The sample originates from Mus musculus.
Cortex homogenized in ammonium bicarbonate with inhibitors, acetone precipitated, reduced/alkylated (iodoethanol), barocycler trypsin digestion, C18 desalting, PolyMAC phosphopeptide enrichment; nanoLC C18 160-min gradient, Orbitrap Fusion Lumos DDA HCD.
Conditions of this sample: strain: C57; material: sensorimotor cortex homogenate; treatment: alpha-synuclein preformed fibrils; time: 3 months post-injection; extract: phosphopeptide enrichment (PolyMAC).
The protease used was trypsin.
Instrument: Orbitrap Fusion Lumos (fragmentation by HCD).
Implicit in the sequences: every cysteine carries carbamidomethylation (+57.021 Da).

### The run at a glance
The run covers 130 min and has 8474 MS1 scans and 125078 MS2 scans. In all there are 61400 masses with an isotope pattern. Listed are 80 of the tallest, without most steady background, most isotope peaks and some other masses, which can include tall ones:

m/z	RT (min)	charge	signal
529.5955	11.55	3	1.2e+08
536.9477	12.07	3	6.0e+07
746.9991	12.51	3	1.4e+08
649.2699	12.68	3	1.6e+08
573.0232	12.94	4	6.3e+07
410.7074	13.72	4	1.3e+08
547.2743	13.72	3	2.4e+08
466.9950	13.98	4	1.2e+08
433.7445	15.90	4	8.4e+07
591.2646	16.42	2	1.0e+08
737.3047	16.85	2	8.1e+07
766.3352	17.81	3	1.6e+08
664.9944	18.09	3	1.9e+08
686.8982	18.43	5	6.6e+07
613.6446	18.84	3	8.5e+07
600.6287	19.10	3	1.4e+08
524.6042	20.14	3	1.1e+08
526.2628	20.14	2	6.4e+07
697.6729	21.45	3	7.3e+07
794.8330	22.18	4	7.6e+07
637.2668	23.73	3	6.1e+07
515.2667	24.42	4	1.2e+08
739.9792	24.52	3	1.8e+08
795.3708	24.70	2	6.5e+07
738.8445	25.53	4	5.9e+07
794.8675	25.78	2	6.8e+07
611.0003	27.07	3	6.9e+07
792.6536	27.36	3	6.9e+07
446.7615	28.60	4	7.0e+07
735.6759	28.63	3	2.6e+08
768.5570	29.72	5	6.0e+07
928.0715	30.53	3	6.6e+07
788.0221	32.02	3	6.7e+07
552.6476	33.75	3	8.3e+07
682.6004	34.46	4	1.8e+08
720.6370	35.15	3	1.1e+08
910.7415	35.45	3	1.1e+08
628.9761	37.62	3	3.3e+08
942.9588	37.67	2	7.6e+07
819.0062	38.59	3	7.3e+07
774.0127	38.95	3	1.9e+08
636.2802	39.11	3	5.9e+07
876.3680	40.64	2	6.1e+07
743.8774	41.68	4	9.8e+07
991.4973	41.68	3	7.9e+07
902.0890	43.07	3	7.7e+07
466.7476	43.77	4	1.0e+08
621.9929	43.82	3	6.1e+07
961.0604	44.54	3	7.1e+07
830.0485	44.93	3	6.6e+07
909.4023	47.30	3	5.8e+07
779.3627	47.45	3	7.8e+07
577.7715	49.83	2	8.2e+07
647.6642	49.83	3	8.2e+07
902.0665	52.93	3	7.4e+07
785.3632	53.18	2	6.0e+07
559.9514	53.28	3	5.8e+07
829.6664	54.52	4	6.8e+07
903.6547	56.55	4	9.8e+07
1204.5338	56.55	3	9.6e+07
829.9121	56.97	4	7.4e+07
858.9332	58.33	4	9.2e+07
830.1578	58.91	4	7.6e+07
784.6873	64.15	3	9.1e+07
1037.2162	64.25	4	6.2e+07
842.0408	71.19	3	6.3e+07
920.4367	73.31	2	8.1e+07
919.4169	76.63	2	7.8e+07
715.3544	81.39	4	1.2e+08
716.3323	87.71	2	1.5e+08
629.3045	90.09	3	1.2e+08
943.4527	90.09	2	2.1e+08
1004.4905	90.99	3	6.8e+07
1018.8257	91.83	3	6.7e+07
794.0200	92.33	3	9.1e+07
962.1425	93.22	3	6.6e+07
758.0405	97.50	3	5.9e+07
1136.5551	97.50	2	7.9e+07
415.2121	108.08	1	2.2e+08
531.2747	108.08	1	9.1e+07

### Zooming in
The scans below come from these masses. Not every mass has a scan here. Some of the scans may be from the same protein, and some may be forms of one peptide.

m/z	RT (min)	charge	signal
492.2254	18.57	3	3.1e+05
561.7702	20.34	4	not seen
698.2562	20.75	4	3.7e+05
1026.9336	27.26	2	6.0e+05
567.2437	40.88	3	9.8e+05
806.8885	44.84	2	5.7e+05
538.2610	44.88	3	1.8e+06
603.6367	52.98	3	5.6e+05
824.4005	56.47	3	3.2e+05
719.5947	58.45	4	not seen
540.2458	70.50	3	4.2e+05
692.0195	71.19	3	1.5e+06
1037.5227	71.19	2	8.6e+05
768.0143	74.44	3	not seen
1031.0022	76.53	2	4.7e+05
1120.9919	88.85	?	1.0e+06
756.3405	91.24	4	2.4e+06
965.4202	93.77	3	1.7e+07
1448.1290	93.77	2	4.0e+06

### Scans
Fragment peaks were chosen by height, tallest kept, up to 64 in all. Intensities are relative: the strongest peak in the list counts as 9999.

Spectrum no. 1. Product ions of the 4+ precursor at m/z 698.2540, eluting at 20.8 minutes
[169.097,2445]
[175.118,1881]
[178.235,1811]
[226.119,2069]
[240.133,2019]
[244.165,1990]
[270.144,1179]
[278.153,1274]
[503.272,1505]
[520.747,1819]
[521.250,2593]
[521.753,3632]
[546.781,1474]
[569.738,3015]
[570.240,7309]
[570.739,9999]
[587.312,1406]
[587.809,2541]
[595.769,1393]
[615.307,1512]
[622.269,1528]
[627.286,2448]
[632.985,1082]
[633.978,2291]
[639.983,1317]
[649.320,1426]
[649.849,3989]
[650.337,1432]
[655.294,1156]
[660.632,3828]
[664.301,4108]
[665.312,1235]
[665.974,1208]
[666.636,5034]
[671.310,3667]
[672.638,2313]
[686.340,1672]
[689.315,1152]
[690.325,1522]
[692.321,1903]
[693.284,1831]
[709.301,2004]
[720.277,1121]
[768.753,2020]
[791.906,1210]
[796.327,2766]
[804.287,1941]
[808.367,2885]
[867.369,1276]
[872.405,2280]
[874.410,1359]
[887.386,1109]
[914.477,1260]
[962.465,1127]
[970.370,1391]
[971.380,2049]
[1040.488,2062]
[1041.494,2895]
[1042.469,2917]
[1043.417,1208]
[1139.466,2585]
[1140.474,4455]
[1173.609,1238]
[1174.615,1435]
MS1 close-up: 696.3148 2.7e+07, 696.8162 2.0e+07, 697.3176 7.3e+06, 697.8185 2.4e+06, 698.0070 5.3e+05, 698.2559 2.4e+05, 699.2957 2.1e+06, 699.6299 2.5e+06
Proposed peptide: RYESY(+79.97)GMHSDDDANSDASSACSER (50%); or RY(+79.97)ESYGMHSDDDANSDASSACSER (25%); or RYESYGMHS(+79.97)DDDANSDASSACSER (10%)
Same sequence; the site is what is uncertain.
Protein: CLIP-associating protein 2 (Clasp2, Q8BRT1)
Peak assignments for the first candidate: 175.118 is y1; 622.269 is y5; 709.301 is y6; 768.753 is b12++; 796.327 is y7; 804.287 is b13++; 867.369 is y8

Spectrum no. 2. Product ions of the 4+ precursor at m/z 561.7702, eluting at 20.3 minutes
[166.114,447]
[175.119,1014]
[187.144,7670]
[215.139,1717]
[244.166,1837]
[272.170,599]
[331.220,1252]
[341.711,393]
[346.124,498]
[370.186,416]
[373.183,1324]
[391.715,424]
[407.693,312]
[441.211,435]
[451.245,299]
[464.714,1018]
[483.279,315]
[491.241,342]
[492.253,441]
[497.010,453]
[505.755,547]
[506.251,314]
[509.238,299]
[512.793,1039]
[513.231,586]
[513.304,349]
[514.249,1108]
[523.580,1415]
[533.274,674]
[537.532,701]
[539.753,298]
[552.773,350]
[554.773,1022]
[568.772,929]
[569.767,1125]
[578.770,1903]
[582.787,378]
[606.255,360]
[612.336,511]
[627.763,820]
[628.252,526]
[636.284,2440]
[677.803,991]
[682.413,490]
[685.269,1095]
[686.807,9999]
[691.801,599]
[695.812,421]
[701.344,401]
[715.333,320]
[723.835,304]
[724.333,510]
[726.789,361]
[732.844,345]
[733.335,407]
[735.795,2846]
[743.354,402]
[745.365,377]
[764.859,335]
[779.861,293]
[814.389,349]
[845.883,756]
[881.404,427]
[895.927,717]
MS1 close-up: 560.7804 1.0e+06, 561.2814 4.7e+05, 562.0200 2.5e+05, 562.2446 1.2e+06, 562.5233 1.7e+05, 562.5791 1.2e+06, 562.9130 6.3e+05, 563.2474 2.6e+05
Proposed peptide: GS(+79.97)PEQQRHPHPGSSPEVLPK (40%); or GSPEQQRHPHPGSS(+79.97)PEVLPK (15%)
Same sequence; the site is what is uncertain.
Protein: Coiled-coil domain-containing protein 85A (Ccdc85a, Q5SP85), if the peptide is right
Peak assignments for the first candidate: 244.166 is y2; 341.711 is y6++; 568.772 is b10-H3PO4++; 682.413 is y6; 732.844 is b14-H3PO4++; 845.883 is b16-H3PO4++

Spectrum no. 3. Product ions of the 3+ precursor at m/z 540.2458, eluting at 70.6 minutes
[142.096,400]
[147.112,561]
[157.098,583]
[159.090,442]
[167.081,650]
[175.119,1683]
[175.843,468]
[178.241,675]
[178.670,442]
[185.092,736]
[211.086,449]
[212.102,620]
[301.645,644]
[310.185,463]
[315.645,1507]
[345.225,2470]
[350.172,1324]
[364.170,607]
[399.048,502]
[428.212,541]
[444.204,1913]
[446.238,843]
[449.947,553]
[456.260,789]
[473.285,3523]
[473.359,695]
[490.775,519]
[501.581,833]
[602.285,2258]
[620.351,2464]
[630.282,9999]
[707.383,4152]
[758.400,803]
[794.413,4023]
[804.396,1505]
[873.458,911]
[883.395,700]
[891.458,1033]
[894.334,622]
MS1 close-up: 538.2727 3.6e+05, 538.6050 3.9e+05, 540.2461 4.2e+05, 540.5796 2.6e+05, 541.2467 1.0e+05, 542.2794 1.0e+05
Proposed peptide: S(+79.97)RMSWPSSFQGLR (50%); or SRMS(+79.97)WPSSFQGLR (45%)
Same sequence; the site is what is uncertain.
Protein: Phosphodiesterase (Pde4d, E9PVU7)
Peak assignments for the first candidate: 157.098 is int(PS-CO); 159.090 is immonium W; 167.081 is int(PS-H2O); 175.119 is y1; 185.092 is int(PS); 315.645 is b5-H3PO4++; 345.225 is y3; 364.170 is b6-H3PO4++; 444.204 is b4-H3PO4; 446.238 is y8++; 456.260 is y4-NH3; 473.285 is y4; 620.351 is y5; 630.282 is b5-H3PO4; 707.383 is y6; 794.413 is y7; 873.458 is y8-H2O; 891.458 is y8; 894.334 is b7-H2O

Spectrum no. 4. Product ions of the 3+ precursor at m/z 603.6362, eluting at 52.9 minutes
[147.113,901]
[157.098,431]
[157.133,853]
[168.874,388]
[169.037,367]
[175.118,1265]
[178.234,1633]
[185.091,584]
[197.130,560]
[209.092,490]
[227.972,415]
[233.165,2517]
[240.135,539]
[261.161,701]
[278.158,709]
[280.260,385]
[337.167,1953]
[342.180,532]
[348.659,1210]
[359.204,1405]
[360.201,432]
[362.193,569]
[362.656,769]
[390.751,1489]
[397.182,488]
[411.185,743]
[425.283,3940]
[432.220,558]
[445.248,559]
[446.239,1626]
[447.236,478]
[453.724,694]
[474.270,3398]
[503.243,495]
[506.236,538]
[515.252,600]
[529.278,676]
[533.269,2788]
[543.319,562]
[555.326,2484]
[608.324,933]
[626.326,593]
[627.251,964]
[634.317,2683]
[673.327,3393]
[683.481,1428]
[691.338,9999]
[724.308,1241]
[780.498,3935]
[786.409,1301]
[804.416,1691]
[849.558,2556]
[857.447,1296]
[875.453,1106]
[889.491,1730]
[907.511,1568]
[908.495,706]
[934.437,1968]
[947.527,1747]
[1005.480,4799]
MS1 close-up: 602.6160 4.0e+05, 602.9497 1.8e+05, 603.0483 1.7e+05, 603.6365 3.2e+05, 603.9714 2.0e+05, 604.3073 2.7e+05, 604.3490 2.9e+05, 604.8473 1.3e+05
Proposed peptide: KFSS(+79.97)PPPLAIGTSSPSR (80%); or KFS(+79.97)SPPPLAIGTSSPSR (20%)
Same sequence; the site is what is uncertain.
Protein: Ras-specific guanine nucleotide-releasing factor 1 (Rasgrf1, P27671)
Peak assignments for the first candidate: 157.098 is int(SP-CO); 175.118 is y1; 185.091 is int(SP); 337.167 is y7-H2O++; 342.180 is y3-NH3; 359.204 is y3; 362.193 is b7-H3PO4++; 362.656 is b6++; 411.185 is b7++; 432.220 is b4-H3PO4; 446.239 is y4; 503.243 is b9++; 515.252 is y5-H2O; 529.278 is b5-H3PO4; 533.269 is y5; 626.326 is b6-H3PO4; 627.251 is b5; 634.317 is y6; 673.327 is y7-H2O; 691.338 is y7; 724.308 is b6; 786.409 is y8-H2O; 804.416 is y8; 857.447 is y9-H2O; 875.453 is y9; 907.511 is b9-H3PO4; 934.437 is b8; 1005.480 is b9

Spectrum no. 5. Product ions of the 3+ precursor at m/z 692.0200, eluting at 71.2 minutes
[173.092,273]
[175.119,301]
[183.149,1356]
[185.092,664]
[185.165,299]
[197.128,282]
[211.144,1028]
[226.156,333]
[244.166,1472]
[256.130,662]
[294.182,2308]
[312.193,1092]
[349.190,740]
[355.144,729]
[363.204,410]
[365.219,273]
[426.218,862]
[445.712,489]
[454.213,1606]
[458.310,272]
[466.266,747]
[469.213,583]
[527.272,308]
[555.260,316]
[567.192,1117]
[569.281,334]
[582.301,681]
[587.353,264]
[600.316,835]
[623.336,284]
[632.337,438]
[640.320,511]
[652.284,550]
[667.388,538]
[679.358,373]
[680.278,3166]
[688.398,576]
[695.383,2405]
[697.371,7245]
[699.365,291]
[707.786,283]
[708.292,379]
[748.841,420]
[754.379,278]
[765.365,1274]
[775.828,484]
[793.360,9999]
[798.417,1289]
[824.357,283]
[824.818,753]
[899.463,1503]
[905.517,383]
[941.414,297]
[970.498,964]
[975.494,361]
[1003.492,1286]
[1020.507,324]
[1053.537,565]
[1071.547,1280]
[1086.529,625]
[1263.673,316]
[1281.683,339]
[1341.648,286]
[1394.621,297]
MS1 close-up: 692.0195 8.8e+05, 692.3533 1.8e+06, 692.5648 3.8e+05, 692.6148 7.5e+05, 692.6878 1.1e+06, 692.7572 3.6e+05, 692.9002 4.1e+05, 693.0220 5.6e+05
Proposed peptide: RGS(+79.97)ADIIPLTATTPPCVPK (99%)
Protein: SH3 and PX domain-containing protein 2A (Sh3pxd2a, O89032)
Peak assignments: 173.092 is int(TA); 183.149 is int(IP-CO); 197.128 is int(VP); 211.144 is int(IP); 226.156 is y2-H2O; 244.166 is y2; 294.182 is int(PLT-H2O); 312.193 is int(PLT); 349.190 is y6++; 355.144 is int(PPC); 445.712 is b8++; 454.213 is int(PPCV); 469.213 is b5-H3PO4; 527.272 is y10-H2O++; 567.192 is b5; 582.301 is b6-H3PO4; 600.316 is y5; 632.337 is y12-H2O++; 652.284 is a6; 680.278 is b6; 695.383 is b7-H3PO4; 697.371 is y6; 765.365 is a7; 793.360 is b7; 798.417 is y7; 899.463 is y8; 905.517 is b9-H3PO4; 970.498 is y9; 1003.492 is b9; 1053.537 is y10-H2O; 1071.547 is y10; 1086.529 is b10-H2O; 1263.673 is y12-H2O; 1281.683 is y12

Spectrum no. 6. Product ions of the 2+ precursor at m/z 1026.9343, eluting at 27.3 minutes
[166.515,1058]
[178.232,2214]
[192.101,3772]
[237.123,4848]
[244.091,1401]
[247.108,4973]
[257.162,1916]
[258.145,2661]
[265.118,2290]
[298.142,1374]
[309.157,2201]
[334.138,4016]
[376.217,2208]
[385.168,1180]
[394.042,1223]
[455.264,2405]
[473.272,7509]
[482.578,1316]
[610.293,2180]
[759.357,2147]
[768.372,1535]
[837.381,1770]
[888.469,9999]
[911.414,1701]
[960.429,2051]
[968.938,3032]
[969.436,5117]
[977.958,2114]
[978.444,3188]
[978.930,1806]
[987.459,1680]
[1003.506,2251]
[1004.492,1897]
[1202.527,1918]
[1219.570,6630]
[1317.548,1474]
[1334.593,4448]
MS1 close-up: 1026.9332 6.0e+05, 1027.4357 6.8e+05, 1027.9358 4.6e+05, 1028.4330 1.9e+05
Proposed peptide: YTS(+79.97)SSLDSEDCRVPTQK (55%); or YTSS(+79.97)SLDSEDCRVPTQK (25%); or YTSSS(+79.97)LDSEDCRVPTQK (15%)
Same sequence; the site is what is uncertain.
Protein: Teneurin-2 (Tenm2, Q9WTS5)
Peak assignments for the first candidate: 237.123 is a2; 247.108 is b2-H2O; 257.162 is y2-H2O; 258.145 is y2-NH3; 265.118 is b2; 334.138 is b3-H3PO4; 376.217 is y3; 455.264 is y4-H2O; 473.272 is y4; 610.293 is y10++; 759.357 is y13-NH3++; 888.469 is y7; 977.958 is p-H3PO4++; 1003.506 is y8; 1202.527 is y10-NH3; 1219.570 is y10; 1334.593 is y11

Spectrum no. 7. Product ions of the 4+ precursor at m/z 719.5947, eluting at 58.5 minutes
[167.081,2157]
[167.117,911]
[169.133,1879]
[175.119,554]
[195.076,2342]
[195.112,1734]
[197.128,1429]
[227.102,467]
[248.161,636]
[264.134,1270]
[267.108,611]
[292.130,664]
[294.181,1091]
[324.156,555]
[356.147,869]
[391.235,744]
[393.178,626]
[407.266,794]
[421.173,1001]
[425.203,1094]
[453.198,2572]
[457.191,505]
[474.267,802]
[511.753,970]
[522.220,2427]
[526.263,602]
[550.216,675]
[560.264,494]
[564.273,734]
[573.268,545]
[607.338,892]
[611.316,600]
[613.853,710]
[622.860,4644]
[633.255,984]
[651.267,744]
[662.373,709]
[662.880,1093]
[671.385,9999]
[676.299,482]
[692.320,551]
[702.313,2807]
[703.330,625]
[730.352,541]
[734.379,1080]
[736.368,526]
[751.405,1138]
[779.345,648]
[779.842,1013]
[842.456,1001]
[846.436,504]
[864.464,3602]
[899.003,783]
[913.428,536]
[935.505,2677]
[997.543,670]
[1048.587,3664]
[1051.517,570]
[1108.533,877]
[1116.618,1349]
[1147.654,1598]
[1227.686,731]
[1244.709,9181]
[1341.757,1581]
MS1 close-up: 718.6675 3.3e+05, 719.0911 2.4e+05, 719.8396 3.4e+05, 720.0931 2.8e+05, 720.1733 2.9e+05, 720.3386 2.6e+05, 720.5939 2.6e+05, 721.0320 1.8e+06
Proposed peptide: ESSRDTS(+79.97)PVRSFQPLGPGYGISQSSR (70%); or ESSRDTSPVRS(+79.97)FQPLGPGYGISQSSR (5%)
Same sequence; the site is what is uncertain.
Protein: CLIP-associating protein 2 (Clasp2, Q8BRT1), if the peptide is right
Peak assignments for the first candidate: 175.119 is y1; 526.263 is y10++; 564.273 is y5; 611.316 is y12++; 730.352 is b13-H3PO4++; 734.379 is y7; 779.345 is b13++; 779.842 is b13++ iso1; 1051.517 is y10; 1108.533 is y11

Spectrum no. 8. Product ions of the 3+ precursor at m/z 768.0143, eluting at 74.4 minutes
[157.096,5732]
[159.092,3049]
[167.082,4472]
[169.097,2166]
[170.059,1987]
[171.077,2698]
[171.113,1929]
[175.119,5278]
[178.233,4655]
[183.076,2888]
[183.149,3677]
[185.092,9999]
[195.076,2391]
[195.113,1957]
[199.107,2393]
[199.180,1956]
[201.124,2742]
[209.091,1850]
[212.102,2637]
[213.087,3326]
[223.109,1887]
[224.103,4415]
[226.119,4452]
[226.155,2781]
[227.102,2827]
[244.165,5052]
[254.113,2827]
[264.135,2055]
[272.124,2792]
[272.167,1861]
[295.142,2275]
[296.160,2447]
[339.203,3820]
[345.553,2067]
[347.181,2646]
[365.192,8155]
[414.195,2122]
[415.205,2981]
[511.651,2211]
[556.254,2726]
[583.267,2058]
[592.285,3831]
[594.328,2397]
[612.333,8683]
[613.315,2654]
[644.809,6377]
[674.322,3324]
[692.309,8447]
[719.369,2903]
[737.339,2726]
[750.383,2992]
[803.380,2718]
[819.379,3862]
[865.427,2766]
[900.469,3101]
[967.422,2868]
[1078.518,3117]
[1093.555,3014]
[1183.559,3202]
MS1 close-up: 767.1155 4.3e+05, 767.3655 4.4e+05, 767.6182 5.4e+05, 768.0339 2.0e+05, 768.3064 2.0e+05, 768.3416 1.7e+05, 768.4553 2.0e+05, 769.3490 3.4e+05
Proposed peptide: SPSPTFSWLPNKTS(+79.97)PPSS(+79.97)PK (30%); or SPSPTFSWLPNKT(+79.97)S(+79.97)PPSSPK (15%); or SPSPT(+79.97)FSWLPNKTS(+79.97)PPSSPK (5%); or SPSPTFS(+79.97)WLPNKTS(+79.97)PPSSPK (5%)
Same sequence; the site is what is uncertain.
Protein: Choline-phosphate cytidylyltransferase B (Pcyt1b, Q811Q9), if the peptide is right
Peak assignments for the first candidate: 157.096 is a2; 159.092 is immonium W; 167.082 is b2-H2O; 185.092 is b2; 226.155 is y2-H2O; 244.165 is y2; 254.113 is b3-H2O; 272.124 is b3; 594.328 is y6-H3PO4; 967.422 is y16++

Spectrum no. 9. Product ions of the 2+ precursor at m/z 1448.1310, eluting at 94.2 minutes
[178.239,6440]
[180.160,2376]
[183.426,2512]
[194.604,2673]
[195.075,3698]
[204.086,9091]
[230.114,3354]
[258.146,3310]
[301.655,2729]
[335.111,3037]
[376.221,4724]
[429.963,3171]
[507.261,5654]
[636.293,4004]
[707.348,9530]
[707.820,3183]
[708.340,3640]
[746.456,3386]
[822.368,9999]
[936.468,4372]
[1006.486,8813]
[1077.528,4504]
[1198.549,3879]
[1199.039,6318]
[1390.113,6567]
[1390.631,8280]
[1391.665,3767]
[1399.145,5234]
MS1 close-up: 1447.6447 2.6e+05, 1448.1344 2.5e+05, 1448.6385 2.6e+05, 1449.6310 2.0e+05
Proposed peptide: SEPSS(+79.97)PDHGSSAIEQDLAALDAEMTQK with an M+1 precursor (25%); or S(+79.97)EPSSPDHGSSAIEQDLAALDAEMTQK with an M+1 precursor (20%); or SEPS(+79.97)SPDHGSSAIEQDLAALDAEMTQK with an M+1 precursor (20%); or SEPSSPDHGSS(+79.97)AIEQDLAALDAEMTQK with an M+1 precursor (15%)
Same sequence; the site is what is uncertain.
Protein: 1-phosphatidylinositol 4,5-bisphosphate phosphodiesterase beta-1 (Plcb1, Q9Z1B3), if the peptide is right
Peak assignments for the first candidate: 230.114 is int(TQ); 258.146 is y2-NH3; 376.221 is y3; 507.261 is y4; 636.293 is y5; 707.348 is y6; 708.340 is y13-H2O++; 822.368 is y7; 1006.486 is y9; 1077.528 is y10; 1198.549 is y23-H3PO4++

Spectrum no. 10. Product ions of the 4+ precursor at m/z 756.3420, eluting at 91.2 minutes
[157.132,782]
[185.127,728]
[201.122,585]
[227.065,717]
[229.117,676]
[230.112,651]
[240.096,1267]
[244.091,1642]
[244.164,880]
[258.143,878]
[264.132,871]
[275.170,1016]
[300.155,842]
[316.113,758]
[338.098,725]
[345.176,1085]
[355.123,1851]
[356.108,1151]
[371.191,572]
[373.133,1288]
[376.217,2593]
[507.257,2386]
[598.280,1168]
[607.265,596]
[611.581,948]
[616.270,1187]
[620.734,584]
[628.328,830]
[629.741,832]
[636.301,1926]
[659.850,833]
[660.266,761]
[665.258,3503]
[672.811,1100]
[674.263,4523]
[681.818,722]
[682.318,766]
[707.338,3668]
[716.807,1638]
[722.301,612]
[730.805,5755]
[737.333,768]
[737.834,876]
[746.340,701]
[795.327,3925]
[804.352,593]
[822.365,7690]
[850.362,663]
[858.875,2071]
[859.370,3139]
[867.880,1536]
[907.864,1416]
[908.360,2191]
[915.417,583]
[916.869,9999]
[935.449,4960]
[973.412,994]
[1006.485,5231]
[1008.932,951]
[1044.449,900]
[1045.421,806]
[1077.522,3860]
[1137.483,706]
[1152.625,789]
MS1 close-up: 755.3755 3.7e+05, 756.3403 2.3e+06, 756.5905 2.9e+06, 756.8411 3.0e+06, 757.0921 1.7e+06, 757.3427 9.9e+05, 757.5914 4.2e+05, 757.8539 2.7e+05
Proposed peptide: KSEPSS(+79.97)PDHGSSAIEQDLAALDAEMTQK (55%); or KSEPS(+79.97)SPDHGSSAIEQDLAALDAEMTQK (30%); or KSEPSSPDHGS(+79.97)SAIEQDLAALDAEMTQK (5%)
Same sequence; the site is what is uncertain.
Protein: 1-phosphatidylinositol 4,5-bisphosphate phosphodiesterase beta-1 (Plcb1, Q9Z1B3)
Peak assignments for the first candidate: 157.132 is int(AI-CO); 185.127 is int(AI); 201.122 is int(DL-CO); 229.117 is int(DL); 230.112 is int(TQ); 244.091 is int(QD); 258.143 is y2-NH3; 275.170 is y2; 300.155 is int(DLA); 316.113 is int(DAE); 345.176 is b3; 355.123 is int(EQD-H2O); 371.191 is int(IEQ); 373.133 is int(EQD); 376.217 is y3; 507.257 is y4; 598.280 is b6-H3PO4; 611.581 is b17+++; 629.741 is b12-H2O++; 636.301 is y5; 665.258 is b13-H2O++; 674.263 is b13++; 681.818 is b14-H3PO4++; 682.318 is b14-H3PO4++ iso1; 707.338 is y6; 730.805 is b14++; 746.340 is b15-H3PO4++; 795.327 is b15++; 804.352 is y7-H2O; 822.365 is y7; 867.880 is b17-H3PO4++; 907.864 is b17-H2O++; 908.360 is b17-NH3++; 916.869 is b17++; 935.449 is y8; 973.412 is b18++; 1006.485 is y9; 1008.932 is b19++; 1044.449 is b20++; 1077.522 is y10

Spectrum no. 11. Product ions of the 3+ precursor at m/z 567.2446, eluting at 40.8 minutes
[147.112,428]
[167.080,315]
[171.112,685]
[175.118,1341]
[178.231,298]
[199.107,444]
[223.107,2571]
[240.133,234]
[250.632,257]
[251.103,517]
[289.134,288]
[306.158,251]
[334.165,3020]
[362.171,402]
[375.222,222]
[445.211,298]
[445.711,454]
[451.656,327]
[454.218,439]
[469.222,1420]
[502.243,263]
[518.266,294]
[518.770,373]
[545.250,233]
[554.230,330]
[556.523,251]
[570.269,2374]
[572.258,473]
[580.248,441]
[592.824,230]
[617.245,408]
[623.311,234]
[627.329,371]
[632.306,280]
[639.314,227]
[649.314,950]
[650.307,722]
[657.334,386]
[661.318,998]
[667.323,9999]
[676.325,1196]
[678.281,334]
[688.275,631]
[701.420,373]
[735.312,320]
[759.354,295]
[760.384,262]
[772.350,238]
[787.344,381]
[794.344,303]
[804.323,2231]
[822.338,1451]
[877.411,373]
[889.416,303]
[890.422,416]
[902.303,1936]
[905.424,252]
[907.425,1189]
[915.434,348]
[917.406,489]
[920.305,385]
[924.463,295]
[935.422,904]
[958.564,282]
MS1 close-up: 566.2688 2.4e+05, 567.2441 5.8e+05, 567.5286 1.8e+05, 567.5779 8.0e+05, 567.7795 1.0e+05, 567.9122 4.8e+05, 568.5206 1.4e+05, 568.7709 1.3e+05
Proposed peptide: SYS(+79.97)SRN(+0.98)GSIPTYMR (90%)
Protein: CLIP-associating protein 2 (Clasp2, Q8BRT1)
Peak assignments: 171.112 is int(PT-CO); 175.118 is y1; 199.107 is int(PT); 223.107 is a2; 251.103 is b2; 289.134 is y2-NH3; 306.158 is y2; 334.165 is y5++; 362.171 is int(PTY); 451.656 is b8-H2O++; 454.218 is y8-NH3++; 469.222 is y3; 570.269 is y4; 649.314 is y5-H2O; 667.323 is y5; 676.325 is y12-H3PO4++; 678.281 is b6-H3PO4; 735.312 is b7-H3PO4; 822.338 is b8-H3PO4; 902.303 is b8-H2O; 907.425 is y8-NH3; 920.305 is b8; 924.463 is y8; 935.422 is b9-H3PO4

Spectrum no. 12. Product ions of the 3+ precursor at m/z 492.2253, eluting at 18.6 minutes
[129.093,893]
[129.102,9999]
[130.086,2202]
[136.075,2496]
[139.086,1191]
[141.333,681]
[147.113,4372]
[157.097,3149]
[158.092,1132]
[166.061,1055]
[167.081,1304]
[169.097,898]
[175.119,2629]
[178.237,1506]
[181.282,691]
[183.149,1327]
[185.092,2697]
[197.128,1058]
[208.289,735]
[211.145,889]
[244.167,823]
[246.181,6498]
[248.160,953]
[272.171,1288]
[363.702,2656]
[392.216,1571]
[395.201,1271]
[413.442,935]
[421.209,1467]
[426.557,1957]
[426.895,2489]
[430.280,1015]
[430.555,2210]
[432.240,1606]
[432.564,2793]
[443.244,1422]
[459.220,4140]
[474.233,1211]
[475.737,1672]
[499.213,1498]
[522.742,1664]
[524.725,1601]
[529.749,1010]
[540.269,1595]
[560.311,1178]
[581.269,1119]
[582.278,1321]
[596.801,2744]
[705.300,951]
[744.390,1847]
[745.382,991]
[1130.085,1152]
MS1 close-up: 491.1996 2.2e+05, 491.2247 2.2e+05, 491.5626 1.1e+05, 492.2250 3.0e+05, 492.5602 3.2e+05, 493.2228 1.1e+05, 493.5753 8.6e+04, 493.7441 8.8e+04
Proposed peptide: SPLEHS(+79.97)PSQADVK (98%)
Protein: Voltage-gated delayed rectifier potassium channel KCNH5 (Kcnh5, Q920E3)
Peak assignments: 129.102 is y1-H2O; 130.086 is y1-NH3; 147.113 is y1; 157.097 is a2; 167.081 is b2-H2O; 185.092 is b2; 246.181 is y2; 432.240 is y4; 475.737 is y9-H3PO4++; 499.213 is int(PSQAD); 524.725 is y9++; 560.311 is y5; 596.801 is y11-H3PO4++; 744.390 is y7

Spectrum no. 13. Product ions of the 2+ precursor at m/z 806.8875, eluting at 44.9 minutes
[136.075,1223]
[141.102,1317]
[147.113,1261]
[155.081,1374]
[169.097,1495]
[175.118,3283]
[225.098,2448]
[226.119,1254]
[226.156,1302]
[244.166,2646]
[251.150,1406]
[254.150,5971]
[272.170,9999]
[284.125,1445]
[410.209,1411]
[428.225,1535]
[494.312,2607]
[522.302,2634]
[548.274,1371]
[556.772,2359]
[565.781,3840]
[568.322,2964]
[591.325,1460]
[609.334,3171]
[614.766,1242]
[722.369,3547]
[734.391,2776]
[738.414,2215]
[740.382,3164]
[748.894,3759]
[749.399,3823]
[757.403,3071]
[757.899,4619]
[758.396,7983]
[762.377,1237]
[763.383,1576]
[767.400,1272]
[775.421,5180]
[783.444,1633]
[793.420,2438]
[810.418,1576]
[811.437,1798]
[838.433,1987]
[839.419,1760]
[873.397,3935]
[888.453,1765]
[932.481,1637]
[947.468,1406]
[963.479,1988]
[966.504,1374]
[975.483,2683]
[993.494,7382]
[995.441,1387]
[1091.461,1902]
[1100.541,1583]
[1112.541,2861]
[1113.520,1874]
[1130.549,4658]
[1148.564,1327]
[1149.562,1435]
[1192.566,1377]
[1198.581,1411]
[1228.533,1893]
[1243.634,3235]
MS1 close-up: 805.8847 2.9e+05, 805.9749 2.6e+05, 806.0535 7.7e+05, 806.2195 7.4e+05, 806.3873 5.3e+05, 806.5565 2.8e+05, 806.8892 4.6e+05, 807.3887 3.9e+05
Proposed peptide: ASLLHSMPLHSS(+79.97)PR (85%); or ASLLHSMPLHS(+79.97)SPR (10%)
Same sequence; the site is what is uncertain.
Protein: CLIP-associating protein 2 (Clasp2, Q8BRT1)
Peak assignments for the first candidate: 175.118 is y1; 225.098 is int(HS); 244.166 is a3; 251.150 is int(LH); 254.150 is b3-H2O; 272.170 is y2; 410.209 is b8-H2O++; 428.225 is y4-H3PO4; 522.302 is b5; 565.781 is y10-H3PO4++; 591.325 is b6-H2O; 609.334 is b6; 614.766 is y10++; 722.369 is b7-H2O; 740.382 is b7; 757.899 is p-H3PO4++; 758.396 is p-H3PO4++ iso1; 775.421 is y7-H3PO4; 873.397 is y7; 993.494 is y9-H3PO4; 1091.461 is y9; 1130.549 is y10-H3PO4; 1228.533 is y10; 1243.634 is b12-H3PO4

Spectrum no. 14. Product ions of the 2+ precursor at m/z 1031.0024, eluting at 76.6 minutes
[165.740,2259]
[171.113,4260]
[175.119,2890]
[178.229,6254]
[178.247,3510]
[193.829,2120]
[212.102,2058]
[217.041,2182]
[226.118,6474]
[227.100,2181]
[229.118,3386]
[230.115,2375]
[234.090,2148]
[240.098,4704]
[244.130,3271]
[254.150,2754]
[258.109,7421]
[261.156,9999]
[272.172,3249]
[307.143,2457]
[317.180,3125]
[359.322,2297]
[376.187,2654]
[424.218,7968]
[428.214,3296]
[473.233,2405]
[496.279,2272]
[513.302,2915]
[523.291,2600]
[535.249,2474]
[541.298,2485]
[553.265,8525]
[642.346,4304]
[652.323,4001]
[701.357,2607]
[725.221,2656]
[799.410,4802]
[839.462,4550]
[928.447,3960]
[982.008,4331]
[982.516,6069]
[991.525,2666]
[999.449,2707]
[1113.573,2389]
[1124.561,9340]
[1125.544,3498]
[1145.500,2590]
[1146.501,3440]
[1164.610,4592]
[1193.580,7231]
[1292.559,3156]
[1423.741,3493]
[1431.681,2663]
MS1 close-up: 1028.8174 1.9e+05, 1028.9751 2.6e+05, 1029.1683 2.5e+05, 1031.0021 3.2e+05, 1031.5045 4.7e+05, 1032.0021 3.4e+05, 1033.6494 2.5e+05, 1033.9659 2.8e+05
Proposed peptide: GLEQLTKS(+79.97)PVEFVEYNK (99%)
Protein: 1-phosphatidylinositol 4,5-bisphosphate phosphodiesterase beta-1 (Plcb1, Q9Z1B3)
Peak assignments: 171.113 is b2; 229.118 is int(VE); 230.115 is int(EQ-CO); 240.098 is int(EQ-H2O); 244.130 is y2-NH3; 258.109 is int(EQ); 261.156 is y2; 376.187 is int(VEF); 424.218 is y3; 428.214 is b4; 513.302 is a5; 523.291 is b5-H2O; 535.249 is y4-H2O; 541.298 is b5; 553.265 is y4; 642.346 is b6; 652.323 is y5; 839.462 is b8-H3PO4; 928.447 is y7; 982.008 is p-H3PO4++; 982.516 is p-H3PO4++ iso1; 1124.561 is y9; 1193.580 is y10-H3PO4

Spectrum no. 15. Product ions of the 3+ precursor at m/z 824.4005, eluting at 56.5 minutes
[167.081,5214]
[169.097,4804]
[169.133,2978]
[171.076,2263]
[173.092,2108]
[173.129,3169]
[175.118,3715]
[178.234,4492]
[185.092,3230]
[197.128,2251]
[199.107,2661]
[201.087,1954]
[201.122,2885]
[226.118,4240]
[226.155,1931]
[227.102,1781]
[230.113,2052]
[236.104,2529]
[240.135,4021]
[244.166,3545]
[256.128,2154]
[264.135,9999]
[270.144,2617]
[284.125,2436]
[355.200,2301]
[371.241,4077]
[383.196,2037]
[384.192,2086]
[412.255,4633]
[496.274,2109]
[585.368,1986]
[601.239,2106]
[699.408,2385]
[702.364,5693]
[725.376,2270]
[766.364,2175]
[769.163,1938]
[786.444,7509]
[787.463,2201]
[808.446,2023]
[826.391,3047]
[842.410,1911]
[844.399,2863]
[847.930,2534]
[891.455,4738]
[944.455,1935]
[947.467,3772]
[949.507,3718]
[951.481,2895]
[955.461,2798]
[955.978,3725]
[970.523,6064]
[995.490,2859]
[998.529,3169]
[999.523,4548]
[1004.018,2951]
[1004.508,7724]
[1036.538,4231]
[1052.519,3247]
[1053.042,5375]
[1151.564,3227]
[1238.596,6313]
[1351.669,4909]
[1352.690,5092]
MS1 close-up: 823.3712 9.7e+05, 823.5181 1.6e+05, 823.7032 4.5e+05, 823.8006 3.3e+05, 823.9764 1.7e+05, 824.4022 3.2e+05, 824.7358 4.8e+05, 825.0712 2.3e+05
Proposed peptide: SLS(+79.97)PPQSQSKLSDSYSNTLPVR (95%)
Protein: BAR/IMD domain-containing adapter protein 2 (Baiap2, Q8BKX1)
Peak assignments: 173.129 is a2; 175.118 is y1; 201.122 is b2; 270.144 is b3-H3PO4; 371.241 is y3; 585.368 is y5; 699.408 is y6; 786.444 is y7; 847.930 is y15++; 891.455 is y16++; 949.507 is y8; 995.490 is y18-NH3++; 1036.538 is y9; 1151.564 is y10; 1238.596 is y11; 1351.669 is y12

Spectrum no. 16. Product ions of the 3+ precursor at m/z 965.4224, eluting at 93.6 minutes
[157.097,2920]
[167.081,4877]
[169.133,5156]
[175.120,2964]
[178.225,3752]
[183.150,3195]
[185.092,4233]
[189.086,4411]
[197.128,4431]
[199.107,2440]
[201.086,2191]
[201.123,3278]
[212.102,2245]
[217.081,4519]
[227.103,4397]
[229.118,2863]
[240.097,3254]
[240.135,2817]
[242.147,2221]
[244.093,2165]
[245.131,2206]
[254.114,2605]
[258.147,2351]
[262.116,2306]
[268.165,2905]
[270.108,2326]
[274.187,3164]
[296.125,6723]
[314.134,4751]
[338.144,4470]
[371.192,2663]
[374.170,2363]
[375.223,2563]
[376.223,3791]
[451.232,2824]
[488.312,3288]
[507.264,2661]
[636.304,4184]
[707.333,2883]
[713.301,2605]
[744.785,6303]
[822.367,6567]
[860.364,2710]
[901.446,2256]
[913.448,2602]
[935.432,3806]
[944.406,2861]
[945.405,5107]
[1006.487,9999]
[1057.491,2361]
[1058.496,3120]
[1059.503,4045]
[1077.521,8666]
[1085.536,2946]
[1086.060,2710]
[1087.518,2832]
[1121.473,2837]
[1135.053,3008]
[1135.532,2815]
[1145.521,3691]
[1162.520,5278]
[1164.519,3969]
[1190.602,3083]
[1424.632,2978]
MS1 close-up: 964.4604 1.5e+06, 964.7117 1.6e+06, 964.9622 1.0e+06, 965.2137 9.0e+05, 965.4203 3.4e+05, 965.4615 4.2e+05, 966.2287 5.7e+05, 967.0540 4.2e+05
Proposed peptide: SEPSS(+79.97)PDHGSSAIEQDLAALDAEMTQK (35%); or SEPSSPDHGS(+79.97)SAIEQDLAALDAEMTQK (20%); or SEPSSPDHGSS(+79.97)AIEQDLAALDAEMTQK (20%); or SEPS(+79.97)SPDHGSSAIEQDLAALDAEMTQK (5%)
Same sequence; the site is what is uncertain.
Protein: 1-phosphatidylinositol 4,5-bisphosphate phosphodiesterase beta-1 (Plcb1, Q9Z1B3)
Peak assignments for the first candidate: 189.086 is a2; 217.081 is b2; 245.131 is y4-H2O++; 258.147 is y2-NH3; 296.125 is b3-H2O; 314.134 is b3; 371.192 is int(IEQ); 376.223 is y3; 507.264 is y4; 636.304 is y5; 707.333 is y6; 822.367 is y7; 860.364 is b17-H3PO4++; 1006.487 is y9; 1059.503 is y10-H2O; 1077.521 is y10; 1121.473 is b22-NH3++; 1145.521 is b23-H3PO4++; 1190.602 is y11

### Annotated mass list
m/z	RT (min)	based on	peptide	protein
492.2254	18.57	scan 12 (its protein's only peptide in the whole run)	SPLEHS(+79.97)PSQADVK	Kcnh5 (rests on one peptide)
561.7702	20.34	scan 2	GS(+79.97)PEQQRHPHPGSSPEVLPK (only a guess)	Ccdc85a, if the peptide is right
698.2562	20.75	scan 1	RYESY(+79.97)GMHSDDDANSDASSACSER (site uncertain)	Clasp2
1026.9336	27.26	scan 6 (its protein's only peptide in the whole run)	YTS(+79.97)SSLDSEDCRVPTQK (site uncertain)	Tenm2 (rests on one peptide)
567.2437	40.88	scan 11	SYS(+79.97)SRN(+0.98)GSIPTYMR	Clasp2
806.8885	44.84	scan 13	ASLLHSMPLHSS(+79.97)PR (site uncertain)	Clasp2
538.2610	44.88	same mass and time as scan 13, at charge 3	ASLLHSMPLHSS(+79.97)PR (site uncertain)	Clasp2
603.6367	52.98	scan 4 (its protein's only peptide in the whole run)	KFSS(+79.97)PPPLAIGTSSPSR (site uncertain)	Rasgrf1 (rests on one peptide)
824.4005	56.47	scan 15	SLS(+79.97)PPQSQSKLSDSYSNTLPVR	Baiap2
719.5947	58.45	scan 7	ESSRDTS(+79.97)PVRSFQPLGPGYGISQSSR (uncertain)	Clasp2, if the peptide is right
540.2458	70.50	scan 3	S(+79.97)RMSWPSSFQGLR (site uncertain)	Pde4d
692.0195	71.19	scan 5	RGS(+79.97)ADIIPLTATTPPCVPK	Sh3pxd2a
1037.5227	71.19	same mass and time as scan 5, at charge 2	RGS(+79.97)ADIIPLTATTPPCVPK	Sh3pxd2a
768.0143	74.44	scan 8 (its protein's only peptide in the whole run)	SPSPTFSWLPNKTS(+79.97)PPSS(+79.97)PK (only a guess)	Pcyt1b, if the peptide is right (rests on one peptide)
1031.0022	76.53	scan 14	GLEQLTKS(+79.97)PVEFVEYNK	Plcb1
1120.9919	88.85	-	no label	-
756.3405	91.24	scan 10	KSEPSS(+79.97)PDHGSSAIEQDLAALDAEMTQK (site uncertain)	Plcb1
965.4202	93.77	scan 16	SEPSS(+79.97)PDHGSSAIEQDLAALDAEMTQK (site uncertain)	Plcb1
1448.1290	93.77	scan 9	SEPSS(+79.97)PDHGSSAIEQDLAALDAEMTQK with an M+1 precursor (only a guess)	Plcb1, if the peptide is right

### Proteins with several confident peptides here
- Scans 1, 11 and 13: 3 peptides of CLIP-associating protein 2 (Clasp2, Q8BRT1). These scans cover residues 606-643 and 994-1007 of its 1286 residues. Scan 7 may belong here too.
- Scans 10, 14 and 16: 3 peptides of 1-phosphatidylinositol 4,5-bisphosphate phosphodiesterase beta-1 (Plcb1, Q9Z1B3). These scans cover residues 575-591 and 977-1004 of its 1216 residues. Scan 9 may belong here too.